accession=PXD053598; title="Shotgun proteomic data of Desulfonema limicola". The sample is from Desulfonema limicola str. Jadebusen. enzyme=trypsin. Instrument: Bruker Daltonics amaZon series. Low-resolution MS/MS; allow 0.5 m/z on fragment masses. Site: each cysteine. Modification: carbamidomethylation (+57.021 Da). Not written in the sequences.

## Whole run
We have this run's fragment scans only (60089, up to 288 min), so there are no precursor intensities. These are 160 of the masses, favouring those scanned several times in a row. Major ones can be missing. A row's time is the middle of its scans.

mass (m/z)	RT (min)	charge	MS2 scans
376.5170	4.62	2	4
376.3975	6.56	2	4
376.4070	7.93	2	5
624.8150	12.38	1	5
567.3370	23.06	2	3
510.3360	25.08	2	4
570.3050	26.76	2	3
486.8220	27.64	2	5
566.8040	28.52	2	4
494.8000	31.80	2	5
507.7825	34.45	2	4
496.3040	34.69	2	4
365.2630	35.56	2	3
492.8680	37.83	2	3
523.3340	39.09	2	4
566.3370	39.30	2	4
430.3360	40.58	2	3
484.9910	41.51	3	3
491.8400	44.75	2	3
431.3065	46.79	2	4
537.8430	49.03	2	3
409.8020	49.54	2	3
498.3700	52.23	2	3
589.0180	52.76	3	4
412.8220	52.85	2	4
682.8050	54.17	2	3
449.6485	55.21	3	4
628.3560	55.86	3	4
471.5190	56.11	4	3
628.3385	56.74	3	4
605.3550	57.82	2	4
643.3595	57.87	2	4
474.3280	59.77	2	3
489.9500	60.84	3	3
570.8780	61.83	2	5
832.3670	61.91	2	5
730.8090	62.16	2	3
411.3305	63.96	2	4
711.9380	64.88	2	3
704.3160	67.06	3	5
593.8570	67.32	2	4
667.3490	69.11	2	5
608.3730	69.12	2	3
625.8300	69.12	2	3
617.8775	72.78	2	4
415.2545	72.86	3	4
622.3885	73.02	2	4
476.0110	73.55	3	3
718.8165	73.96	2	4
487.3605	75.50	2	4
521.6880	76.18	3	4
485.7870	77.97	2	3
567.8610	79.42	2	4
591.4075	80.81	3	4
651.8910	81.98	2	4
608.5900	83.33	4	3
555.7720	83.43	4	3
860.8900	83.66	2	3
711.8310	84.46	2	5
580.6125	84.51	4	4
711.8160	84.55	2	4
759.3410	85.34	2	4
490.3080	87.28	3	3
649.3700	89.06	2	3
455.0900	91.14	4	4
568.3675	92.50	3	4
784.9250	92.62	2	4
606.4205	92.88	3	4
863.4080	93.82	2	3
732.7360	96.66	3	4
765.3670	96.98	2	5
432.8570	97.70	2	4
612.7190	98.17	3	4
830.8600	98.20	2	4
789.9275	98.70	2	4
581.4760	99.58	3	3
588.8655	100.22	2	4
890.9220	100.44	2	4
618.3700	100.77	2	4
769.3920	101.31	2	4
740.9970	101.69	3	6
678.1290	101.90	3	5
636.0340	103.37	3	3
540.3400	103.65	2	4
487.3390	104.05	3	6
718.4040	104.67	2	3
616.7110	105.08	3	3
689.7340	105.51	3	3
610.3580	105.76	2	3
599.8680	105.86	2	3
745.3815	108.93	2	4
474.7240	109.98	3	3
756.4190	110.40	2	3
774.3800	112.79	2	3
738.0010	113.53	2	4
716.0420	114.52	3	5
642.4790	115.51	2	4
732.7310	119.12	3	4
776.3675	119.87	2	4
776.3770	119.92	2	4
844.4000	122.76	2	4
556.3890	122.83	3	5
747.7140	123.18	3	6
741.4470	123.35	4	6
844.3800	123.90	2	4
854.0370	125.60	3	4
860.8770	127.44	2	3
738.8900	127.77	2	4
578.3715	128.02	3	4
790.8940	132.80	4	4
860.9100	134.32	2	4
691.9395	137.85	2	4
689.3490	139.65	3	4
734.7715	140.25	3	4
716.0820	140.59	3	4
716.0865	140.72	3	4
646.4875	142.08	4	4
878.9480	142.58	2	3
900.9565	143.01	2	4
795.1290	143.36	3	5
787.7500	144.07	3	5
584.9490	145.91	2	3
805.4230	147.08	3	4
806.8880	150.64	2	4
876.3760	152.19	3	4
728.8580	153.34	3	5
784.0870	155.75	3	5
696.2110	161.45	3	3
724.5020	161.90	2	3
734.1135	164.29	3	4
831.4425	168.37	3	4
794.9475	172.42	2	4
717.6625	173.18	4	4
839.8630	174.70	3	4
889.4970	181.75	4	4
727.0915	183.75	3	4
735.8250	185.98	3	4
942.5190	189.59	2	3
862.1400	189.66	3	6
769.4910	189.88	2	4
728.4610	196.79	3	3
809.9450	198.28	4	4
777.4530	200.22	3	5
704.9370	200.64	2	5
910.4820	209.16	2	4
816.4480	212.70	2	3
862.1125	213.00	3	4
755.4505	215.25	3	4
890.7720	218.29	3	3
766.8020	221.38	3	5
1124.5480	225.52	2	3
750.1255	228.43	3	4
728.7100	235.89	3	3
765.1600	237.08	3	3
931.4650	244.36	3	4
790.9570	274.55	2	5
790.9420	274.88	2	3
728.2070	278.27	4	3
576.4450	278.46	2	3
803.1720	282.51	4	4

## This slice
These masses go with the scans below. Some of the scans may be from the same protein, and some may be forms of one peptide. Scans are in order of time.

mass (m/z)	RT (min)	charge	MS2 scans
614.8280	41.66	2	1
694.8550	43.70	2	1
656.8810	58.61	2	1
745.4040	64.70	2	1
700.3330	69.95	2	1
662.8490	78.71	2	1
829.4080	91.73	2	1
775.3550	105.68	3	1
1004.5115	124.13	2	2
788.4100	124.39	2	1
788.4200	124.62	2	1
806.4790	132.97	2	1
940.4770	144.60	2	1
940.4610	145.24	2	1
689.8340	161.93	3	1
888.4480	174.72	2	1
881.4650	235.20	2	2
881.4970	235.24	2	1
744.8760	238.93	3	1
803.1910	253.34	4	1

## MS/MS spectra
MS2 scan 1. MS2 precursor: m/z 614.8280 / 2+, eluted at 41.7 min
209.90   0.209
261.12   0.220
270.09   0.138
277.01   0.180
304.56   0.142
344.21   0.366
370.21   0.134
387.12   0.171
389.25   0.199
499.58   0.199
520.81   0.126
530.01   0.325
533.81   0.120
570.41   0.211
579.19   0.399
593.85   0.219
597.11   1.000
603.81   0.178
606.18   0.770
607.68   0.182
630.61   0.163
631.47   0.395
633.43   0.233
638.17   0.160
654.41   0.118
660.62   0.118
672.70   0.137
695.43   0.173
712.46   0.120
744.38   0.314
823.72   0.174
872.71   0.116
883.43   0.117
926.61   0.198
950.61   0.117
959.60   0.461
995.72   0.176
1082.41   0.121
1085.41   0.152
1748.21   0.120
Proposed peptides:
* GIVSQINQQGGK (very strong, 99%)
From: Acetylglutamate kinase (argB, A0A975GGI2)
Fragment annotation: y3 (261.12); y4 (389.25); y6 (631.47); y7 (744.38); y8 (872.71); y9 (959.60); y10++ (530.01); b3 (270.09); b7 (712.46); b11 (1082.41); y10-H2O++ (520.81); b7-NH3 (695.43); b9-H2O (950.61); a6 (570.41); precursor-H2O++ (606.18)

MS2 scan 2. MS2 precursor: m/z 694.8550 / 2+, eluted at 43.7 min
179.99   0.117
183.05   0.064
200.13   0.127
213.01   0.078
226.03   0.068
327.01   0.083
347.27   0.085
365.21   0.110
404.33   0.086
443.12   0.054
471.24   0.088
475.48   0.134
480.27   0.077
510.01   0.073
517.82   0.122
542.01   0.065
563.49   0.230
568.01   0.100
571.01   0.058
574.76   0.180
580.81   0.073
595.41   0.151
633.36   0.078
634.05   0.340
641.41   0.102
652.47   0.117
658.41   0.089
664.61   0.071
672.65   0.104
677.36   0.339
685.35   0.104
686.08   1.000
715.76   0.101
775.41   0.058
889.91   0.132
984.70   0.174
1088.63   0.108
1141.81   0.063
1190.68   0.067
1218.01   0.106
Proposed peptides:
* AQTAQDEAVAGSLK (very strong, 99%)
From: Iron-sulfur cluster carrier protein (dnl_45020, A0A975BBB8)
Fragment annotation: y3 (347.27); y4 (404.33); y5 (475.48); y11 (1088.63); y12++ (595.41); b2 (200.13); b2-NH3 (183.05); precursor-H2O++ (686.08)

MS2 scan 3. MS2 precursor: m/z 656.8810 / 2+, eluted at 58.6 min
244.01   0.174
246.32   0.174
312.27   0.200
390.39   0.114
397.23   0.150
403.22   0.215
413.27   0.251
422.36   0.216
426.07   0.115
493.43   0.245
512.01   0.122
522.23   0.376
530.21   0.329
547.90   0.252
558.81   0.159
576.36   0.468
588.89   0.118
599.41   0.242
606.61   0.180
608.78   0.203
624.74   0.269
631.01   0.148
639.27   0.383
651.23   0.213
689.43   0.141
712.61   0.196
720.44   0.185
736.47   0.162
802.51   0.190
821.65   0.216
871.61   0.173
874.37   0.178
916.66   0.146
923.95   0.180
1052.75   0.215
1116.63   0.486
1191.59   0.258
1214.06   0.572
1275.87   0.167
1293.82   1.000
Proposed peptides:
* VVLNTPLGSREK (weak, 40%)
From: Glutathione-binding protein (gsiB, A0A975GFR4), if the peptide is right
Fragment annotation: y5 (576.36); y6 (689.43); y11 (1214.06); b3 (312.27); b6 (624.74); b6-H2O (606.61)

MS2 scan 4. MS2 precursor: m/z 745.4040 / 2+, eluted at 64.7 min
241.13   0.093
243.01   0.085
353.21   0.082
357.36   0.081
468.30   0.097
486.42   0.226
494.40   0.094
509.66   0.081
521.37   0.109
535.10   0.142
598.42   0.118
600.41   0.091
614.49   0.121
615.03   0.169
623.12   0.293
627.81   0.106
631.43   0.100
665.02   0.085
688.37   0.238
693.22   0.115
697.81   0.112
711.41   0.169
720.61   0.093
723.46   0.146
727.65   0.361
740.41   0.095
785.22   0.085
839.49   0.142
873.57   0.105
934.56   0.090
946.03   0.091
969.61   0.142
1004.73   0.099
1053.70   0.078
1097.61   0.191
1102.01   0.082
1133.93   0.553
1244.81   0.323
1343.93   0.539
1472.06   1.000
Proposed peptides:
* DKIENQQLQFVK (very strong, 99%)
From: Ion-translocating oxidoreductase complex subunit G (rnfG2, A0A975B7E0)
Fragment annotation: y4 (521.37); y8 (1004.73); y9 (1133.93); y11++ (688.37); b3 (357.36); b4 (486.42); b5 (600.41); b8 (969.61); b9 (1097.61); b10 (1244.81); b10++ (623.12); b11 (1343.93); y7-NH3 (873.57); b4-H2O (468.30); b6-NH3 (711.41); b7-NH3 (839.49)

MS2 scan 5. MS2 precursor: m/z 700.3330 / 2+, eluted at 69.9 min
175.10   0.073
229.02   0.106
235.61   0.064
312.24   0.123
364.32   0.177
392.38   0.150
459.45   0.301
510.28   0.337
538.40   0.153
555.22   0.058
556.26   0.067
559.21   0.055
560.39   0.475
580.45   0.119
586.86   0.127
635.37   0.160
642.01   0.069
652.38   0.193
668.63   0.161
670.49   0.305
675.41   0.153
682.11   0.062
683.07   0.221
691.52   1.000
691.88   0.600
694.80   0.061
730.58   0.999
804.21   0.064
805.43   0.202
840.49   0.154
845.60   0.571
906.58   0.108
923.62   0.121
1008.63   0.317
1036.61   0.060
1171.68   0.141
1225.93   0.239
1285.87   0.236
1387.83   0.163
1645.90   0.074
Proposed peptides:
* GGNYYDGLTFHR (very strong, 99%)
From: Peptidyl-prolyl cis-trans isomerase (dnl_45800, A0A975BBA3)
Fragment annotation: y1 (175.10); y2 (312.24); y3 (459.45); y4 (560.39); y6 (730.58); y7 (845.60); y8 (1008.63); y9 (1171.68); y10 (1285.87); b4 (392.38); b5 (555.22); b6 (670.49); b8 (840.49); b5-NH3 (538.40); b6-H2O (652.38); b9-H2O (923.62); a4 (364.32); precursor-H2O++ (691.52)

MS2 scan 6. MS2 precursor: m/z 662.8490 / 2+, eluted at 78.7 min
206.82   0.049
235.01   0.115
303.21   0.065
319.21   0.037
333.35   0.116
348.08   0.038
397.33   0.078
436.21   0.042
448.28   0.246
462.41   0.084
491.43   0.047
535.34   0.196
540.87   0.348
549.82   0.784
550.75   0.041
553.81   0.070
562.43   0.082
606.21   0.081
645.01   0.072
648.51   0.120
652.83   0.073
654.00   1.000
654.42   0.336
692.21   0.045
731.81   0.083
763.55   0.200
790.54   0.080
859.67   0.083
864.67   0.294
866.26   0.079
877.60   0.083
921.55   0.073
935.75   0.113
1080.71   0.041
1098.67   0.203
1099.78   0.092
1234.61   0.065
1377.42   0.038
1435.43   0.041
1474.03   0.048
Proposed peptides:
* ILYATDLSDSAR (very strong, 99%)
From: Universal stress protein A (upsA, A0A975B5R6)
Fragment annotation: y3 (333.35); y4 (448.28); y5 (535.34); y6 (648.51); y7 (763.55); y8 (864.67); y9 (935.75); y10 (1098.67); y10++ (549.82); b5 (562.43); b7 (790.54); b8 (877.60); y10-H2O (1080.71); y10-H2O++ (540.87); b8-H2O (859.67); precursor-H2O++ (654.00); y10 M+1 (1099.78)

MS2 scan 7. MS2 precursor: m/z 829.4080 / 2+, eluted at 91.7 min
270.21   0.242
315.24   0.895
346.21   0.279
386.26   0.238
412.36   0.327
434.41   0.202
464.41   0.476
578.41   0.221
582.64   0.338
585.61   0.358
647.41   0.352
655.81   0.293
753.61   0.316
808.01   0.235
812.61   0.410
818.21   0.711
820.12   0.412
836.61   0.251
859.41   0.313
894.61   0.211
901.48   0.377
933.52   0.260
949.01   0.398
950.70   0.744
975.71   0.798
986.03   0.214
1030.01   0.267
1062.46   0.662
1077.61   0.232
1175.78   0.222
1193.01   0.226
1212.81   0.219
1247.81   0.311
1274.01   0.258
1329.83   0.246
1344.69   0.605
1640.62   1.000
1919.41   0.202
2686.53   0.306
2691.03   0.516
Proposed peptides:
* GPSAVALSYDDPVAPAK (very strong, 99%)
From: Large ribosomal subunit protein uL10 (rplJ, A0A975B4Y0)
Fragment annotation: y3 (315.24); y4 (386.26); y6 (582.64); y8 (812.61); y9 (975.71); y10 (1062.46); y11 (1175.78); b5 (412.36); b7-H2O (578.41); a10 (933.52); precursor-H2O++ (820.12)

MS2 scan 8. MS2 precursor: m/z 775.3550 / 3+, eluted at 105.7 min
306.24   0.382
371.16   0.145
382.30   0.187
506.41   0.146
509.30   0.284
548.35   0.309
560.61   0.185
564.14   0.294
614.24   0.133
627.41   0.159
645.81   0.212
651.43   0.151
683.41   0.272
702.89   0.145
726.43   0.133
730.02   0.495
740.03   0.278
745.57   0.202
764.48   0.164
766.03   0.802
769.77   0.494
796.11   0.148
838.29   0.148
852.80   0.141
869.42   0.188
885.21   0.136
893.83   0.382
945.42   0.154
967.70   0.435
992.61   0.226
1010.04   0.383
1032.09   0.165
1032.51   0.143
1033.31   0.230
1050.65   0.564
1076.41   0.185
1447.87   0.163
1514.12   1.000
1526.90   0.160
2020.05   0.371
Proposed peptides:
* FNEFLDHELEGDDSKIEMR (very strong, 99%)
From: Uncharacterized protein (dnl_31550, A0A975B8P0)
Fragment annotation: y2 (306.24); y4 (548.35); y6++ (382.30); y9 (1050.65); y15++ (893.83); y16++ (967.70); y17++ (1032.09); y18+++ (726.43); b5 (651.43); b8 (1032.51); b16++ (945.42); b17++ (1010.04); y6-H2O (745.57); precursor-H2O+++ (769.77)

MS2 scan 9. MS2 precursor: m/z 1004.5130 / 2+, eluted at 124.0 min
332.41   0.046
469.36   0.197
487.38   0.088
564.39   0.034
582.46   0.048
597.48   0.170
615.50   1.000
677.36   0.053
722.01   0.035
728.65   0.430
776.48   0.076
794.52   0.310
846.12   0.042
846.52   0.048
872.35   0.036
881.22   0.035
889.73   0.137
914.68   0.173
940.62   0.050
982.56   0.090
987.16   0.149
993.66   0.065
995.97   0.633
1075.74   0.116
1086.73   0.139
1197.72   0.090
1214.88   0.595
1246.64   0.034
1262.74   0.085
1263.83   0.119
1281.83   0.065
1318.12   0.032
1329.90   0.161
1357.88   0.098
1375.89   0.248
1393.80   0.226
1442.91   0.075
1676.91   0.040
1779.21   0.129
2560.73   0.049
Proposed peptides:
* MVSTFLDQATWLPGEGKK (very strong, 99%)
From: Uncharacterized protein (dnl_32720, A0A975GH24)
Fragment annotation: y3 (332.41); y6 (615.50); y7 (728.65); y8 (914.68); y10 (1086.73); y11 (1214.88); y12 (1329.90); y13 (1442.91); y13++ (722.01); y15++ (846.12); y16++ (889.73); b7 (794.52); b9 (993.66); b12 (1393.80); b15 (1676.91); y6-H2O (597.48); y11-NH3 (1197.72); b7-H2O (776.48); b11-H2O (1262.74); b11-NH3 (1263.83); b12-H2O (1375.89); precursor-H2O++ (995.97)

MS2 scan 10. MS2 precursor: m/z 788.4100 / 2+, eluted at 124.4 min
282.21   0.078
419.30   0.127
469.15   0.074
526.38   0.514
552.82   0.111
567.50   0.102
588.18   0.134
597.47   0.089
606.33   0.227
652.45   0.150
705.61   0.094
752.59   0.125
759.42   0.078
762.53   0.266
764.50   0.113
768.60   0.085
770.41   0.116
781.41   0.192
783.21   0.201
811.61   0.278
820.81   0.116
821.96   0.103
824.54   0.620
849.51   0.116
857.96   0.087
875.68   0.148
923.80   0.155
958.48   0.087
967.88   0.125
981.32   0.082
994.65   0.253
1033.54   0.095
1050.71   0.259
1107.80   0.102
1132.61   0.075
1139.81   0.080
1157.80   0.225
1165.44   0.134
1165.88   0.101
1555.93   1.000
Proposed peptides:
* YALAYAVNLADTYK (very strong, 99%)
From: Universal stress protein A (upsA, A0A975B5R6)
Fragment annotation: y4 (526.38); y5 (597.47); y7 (824.54); y8 (923.80); y9 (994.65); y10 (1157.80); b4 (419.30); b7 (752.59); b10 (1050.71); y10-H2O (1139.81); b8-NH3 (849.51)

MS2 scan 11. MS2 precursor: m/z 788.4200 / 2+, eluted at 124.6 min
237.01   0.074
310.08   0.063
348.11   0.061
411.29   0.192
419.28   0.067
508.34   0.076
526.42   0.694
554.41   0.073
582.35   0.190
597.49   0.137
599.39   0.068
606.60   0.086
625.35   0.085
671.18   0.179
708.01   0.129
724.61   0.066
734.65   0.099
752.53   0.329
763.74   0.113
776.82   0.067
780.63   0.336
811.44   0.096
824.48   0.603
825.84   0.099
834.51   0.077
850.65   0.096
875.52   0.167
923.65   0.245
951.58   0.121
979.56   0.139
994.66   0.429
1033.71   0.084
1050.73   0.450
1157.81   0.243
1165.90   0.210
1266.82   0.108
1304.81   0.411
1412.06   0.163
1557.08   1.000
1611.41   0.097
The same precursor as scan 10 and at about the same time. The peaks in common include that scan's b7, b10, y4, y5, y7, y8, y9 and y10.
Proposed peptides:
* YALAYAVNLADTYK (very strong, 99%)
From: Universal stress protein A (upsA, A0A975B5R6)
Fragment annotation: y3 (411.29); y4 (526.42); y5 (597.49); y7 (824.48); y8 (923.65); y9 (994.66); y10 (1157.81); b4 (419.28); b5 (582.35); b7 (752.53); b9 (979.56); b10 (1050.73); b11 (1165.90); b12 (1266.82); y4-H2O (508.34); b7-H2O (734.65); b10-NH3 (1033.71); a5 (554.41); a6 (625.35); a7 (724.61)

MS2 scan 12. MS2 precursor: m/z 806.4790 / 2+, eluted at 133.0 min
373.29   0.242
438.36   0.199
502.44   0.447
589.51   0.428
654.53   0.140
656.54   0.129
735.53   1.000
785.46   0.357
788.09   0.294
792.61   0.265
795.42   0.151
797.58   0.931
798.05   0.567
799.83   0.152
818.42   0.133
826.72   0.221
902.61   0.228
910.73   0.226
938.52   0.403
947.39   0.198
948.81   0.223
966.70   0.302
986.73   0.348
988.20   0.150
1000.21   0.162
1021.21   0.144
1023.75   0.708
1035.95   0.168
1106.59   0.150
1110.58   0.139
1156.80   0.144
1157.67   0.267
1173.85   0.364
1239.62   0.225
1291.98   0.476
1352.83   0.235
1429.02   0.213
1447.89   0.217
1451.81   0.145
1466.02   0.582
Proposed peptides:
* SLPSKIGNLLDLTLK (very weak, 30%)
From: DNA-directed RNA polymerase subunit beta' (rpoC, A0A975GF30), if the peptide is right
Fragment annotation: y5 (589.51); y9 (986.73); b9 (910.73); b10 (1023.75); b13 (1352.83); b14 (1466.02); b14-H2O (1447.89)

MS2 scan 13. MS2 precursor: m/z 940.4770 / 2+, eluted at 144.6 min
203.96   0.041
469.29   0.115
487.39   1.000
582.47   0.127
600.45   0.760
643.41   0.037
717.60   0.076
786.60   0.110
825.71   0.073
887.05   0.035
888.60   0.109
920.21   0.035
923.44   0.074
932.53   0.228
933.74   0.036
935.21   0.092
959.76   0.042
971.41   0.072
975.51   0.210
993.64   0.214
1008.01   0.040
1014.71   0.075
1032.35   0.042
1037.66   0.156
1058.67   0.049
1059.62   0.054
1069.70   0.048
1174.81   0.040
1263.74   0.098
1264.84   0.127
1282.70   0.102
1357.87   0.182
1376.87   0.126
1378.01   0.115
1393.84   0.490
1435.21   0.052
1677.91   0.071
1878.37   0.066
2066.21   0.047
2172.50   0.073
Against scan 9, the neutral mass is about 128.07 Da lighter. Shared peaks include scan 9's b9 and b12. Moved by the same mass, divided by the ion's charge: scan 9's y6 to 487.39 (y5 here), y7 to 600.45 (y6 here), y8 to 786.60 (y7 here), y16++ to 825.71 (y15++ here).
Proposed peptides:
* MVSTFLDQATWLPGEGK (strong, 90%)
From: Uncharacterized protein (dnl_32720, A0A975GH24)
Fragment annotation: y5 (487.39); y6 (600.45); y7 (786.60); y15++ (825.71); b9 (993.64); b12 (1393.84); y5-H2O (469.29); y6-H2O (582.47); y10-NH3 (1069.70); b9-H2O (975.51); b11-NH3 (1263.74); b12-NH3 (1376.87); b12-NH3 M+1 (1378.01)

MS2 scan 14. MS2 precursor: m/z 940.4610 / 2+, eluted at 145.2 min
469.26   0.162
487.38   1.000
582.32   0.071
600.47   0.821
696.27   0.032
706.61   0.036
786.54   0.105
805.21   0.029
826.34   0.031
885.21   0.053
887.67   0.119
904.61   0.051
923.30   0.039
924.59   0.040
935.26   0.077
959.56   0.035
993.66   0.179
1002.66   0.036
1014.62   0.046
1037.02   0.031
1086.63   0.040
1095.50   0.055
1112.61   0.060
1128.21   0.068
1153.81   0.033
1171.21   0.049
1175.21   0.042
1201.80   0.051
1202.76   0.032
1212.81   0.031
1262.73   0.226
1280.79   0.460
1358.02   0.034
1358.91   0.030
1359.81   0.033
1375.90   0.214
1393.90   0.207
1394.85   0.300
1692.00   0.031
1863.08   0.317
The same precursor as scan 13. Shared peaks include that scan's b9, b12, y5, y6 and y7.
Proposed peptides:
* MVSTFLDQATWLPGEGK (strong, 90%)
From: Uncharacterized protein (dnl_32720, A0A975GH24)
Fragment annotation: y5 (487.38); y6 (600.47); y7 (786.54); y8 (887.67); y10 (1086.63); y11 (1201.80); b9 (993.66); b11 (1280.79); b12 (1393.90); y5-H2O (469.26); b8-H2O (904.61); b11-H2O (1262.73); b12-H2O (1375.90); y11 M+1 (1202.76)

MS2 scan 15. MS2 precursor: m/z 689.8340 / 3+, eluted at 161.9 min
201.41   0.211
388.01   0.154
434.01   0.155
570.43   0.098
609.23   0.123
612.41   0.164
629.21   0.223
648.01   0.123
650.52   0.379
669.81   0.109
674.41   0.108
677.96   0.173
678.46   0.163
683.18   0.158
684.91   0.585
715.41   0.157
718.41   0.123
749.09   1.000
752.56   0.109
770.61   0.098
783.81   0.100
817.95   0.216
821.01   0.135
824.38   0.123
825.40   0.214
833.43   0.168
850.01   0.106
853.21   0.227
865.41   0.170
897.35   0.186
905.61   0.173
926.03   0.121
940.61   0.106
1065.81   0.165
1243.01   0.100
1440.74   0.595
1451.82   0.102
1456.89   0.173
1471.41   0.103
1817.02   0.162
Proposed peptides: unknown

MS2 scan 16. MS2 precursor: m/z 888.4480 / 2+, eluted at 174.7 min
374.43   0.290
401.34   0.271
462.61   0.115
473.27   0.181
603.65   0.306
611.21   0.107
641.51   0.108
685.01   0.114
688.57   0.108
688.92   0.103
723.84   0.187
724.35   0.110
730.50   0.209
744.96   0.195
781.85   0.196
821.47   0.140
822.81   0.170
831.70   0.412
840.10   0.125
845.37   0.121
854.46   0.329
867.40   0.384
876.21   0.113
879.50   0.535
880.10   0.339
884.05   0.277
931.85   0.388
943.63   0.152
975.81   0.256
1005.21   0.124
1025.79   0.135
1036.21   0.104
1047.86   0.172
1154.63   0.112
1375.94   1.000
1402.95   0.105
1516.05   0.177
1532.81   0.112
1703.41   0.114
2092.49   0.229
Proposed peptides:
* LTDAPTMDVVEMVLGGK (very strong, 99%)
From: Acetylglutamate kinase (argB, A0A975GGI2)
Fragment annotation: y4 (374.43); y5 (473.27); y9 (931.85); y13 (1375.94); y13++ (688.57); y14++ (723.84); y15++ (781.85); b4 (401.34); b7 (730.50); b8 (845.37); b13 (1402.95); b14 (1516.05); b10-H2O (1025.79); b11-H2O (1154.63); precursor-H2O++ (879.50)

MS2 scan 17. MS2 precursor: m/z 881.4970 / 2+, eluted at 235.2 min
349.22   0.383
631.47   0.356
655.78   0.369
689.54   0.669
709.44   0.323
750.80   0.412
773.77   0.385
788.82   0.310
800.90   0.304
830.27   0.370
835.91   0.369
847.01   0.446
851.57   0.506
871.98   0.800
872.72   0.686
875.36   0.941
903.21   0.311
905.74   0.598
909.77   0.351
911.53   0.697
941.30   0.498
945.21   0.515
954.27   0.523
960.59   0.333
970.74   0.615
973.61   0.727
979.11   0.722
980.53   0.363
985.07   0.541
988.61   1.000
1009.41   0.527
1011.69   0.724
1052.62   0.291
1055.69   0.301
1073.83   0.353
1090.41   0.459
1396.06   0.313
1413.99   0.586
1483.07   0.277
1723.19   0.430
Proposed peptides:
* VDLISVFEAVGAVLSDK (strong, 90%)
From: Dihydroxy-acid dehydratase (ilvD, A0A975BA84)
Fragment annotation: y3 (349.22); y7 (689.54); y8 (788.82); y10 (988.61); b10 (1073.83); b14 (1413.99); b10-H2O (1055.69); b15-H2O (1483.07); precursor-H2O++ (872.72)

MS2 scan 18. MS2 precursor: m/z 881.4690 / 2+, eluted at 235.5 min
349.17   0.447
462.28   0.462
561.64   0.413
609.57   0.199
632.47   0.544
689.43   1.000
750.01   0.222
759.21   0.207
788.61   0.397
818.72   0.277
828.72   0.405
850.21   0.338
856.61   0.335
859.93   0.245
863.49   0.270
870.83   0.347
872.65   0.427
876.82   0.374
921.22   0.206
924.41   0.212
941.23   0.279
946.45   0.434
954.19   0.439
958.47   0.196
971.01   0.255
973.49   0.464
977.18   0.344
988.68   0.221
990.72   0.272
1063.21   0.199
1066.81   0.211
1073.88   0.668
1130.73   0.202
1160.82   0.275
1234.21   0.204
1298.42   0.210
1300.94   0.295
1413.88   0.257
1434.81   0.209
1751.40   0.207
The same precursor as scan 17 and at about the same time. Shared peaks include that scan's b10, b14, y3, y7, y8 and y10.
Proposed peptides:
* VDLISVFEAVGAVLSDK (very strong, 99%)
From: Dihydroxy-acid dehydratase (ilvD, A0A975BA84)
Fragment annotation: y3 (349.17); y4 (462.28); y5 (561.64); y6 (632.47); y7 (689.43); y8 (788.61); y10 (988.68); y14 (1434.81); b10 (1073.88); b11 (1130.73); b13 (1300.94); b14 (1413.88); b6-H2O (609.57); precursor-H2O++ (872.65)

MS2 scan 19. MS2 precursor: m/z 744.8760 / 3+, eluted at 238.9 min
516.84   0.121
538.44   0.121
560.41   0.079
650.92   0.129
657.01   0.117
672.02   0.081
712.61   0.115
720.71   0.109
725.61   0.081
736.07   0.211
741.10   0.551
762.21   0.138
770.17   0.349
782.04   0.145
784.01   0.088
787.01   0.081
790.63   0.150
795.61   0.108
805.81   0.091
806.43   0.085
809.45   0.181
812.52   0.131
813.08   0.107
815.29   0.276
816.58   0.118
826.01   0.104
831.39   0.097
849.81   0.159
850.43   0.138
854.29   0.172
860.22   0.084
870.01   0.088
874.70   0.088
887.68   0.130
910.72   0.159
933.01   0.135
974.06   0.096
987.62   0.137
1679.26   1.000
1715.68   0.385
Proposed peptides: unknown

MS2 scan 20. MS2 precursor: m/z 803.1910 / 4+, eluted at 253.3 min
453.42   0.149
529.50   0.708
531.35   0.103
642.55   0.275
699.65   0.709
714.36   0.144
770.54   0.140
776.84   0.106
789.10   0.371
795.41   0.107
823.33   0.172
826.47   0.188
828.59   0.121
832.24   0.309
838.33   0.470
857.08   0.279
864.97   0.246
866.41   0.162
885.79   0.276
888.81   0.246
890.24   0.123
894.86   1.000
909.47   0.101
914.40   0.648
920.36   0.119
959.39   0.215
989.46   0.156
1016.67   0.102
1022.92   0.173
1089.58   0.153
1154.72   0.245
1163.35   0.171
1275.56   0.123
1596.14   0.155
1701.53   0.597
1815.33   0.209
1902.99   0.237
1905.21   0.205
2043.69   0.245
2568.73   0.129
Proposed peptides: no reliable match

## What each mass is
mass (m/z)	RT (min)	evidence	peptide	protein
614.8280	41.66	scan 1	GIVSQINQQGGK	argB
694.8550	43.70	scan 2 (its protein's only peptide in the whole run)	AQTAQDEAVAGSLK	Iron-sulfur cluster carrier protein (A0A975BBB8) (rests on one peptide)
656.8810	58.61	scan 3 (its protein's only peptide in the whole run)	VVLNTPLGSREK (only a guess)	gsiB, if the peptide is right (rests on one peptide)
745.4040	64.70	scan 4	DKIENQQLQFVK	rnfG2
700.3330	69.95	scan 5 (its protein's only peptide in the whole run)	GGNYYDGLTFHR	Peptidyl-prolyl cis-trans isomerase (A0A975BBA3) (rests on one peptide)
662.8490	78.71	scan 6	ILYATDLSDSAR	upsA
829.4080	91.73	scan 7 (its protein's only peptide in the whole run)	GPSAVALSYDDPVAPAK	rplJ (rests on one peptide)
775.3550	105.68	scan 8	FNEFLDHELEGDDSKIEMR	Uncharacterized protein (A0A975B8P0)
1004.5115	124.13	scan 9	MVSTFLDQATWLPGEGKK	Uncharacterized protein (A0A975GH24)
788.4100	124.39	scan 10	YALAYAVNLADTYK	upsA
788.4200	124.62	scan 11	YALAYAVNLADTYK	upsA
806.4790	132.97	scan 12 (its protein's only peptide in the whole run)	SLPSKIGNLLDLTLK (only a guess)	rpoC, if the peptide is right (rests on one peptide)
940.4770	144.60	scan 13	MVSTFLDQATWLPGEGK	Uncharacterized protein (A0A975GH24)
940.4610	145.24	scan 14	MVSTFLDQATWLPGEGK	Uncharacterized protein (A0A975GH24)
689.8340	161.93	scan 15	not assigned	-
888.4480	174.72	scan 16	LTDAPTMDVVEMVLGGK	argB
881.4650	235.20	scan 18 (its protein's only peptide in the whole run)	VDLISVFEAVGAVLSDK	ilvD (rests on one peptide)
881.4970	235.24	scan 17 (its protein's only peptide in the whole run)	VDLISVFEAVGAVLSDK	ilvD (rests on one peptide)
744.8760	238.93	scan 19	not assigned	-
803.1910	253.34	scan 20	not assigned	-

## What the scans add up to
- Scans 1 and 16: 2 peptides of Acetylglutamate kinase (argB, A0A975GGI2). These scans cover residues 85-101 and 105-116 of its 291 residues.
- Scans 6, 10 and 11: 2 peptides of Universal stress protein A (upsA, A0A975B5R6). These scans cover residues 11-36 of its 176 residues.
- Scans 9, 13 and 14: 2 peptides of Uncharacterized protein (dnl_32720, A0A975GH24). These scans cover residues 35-52 of its 88 residues.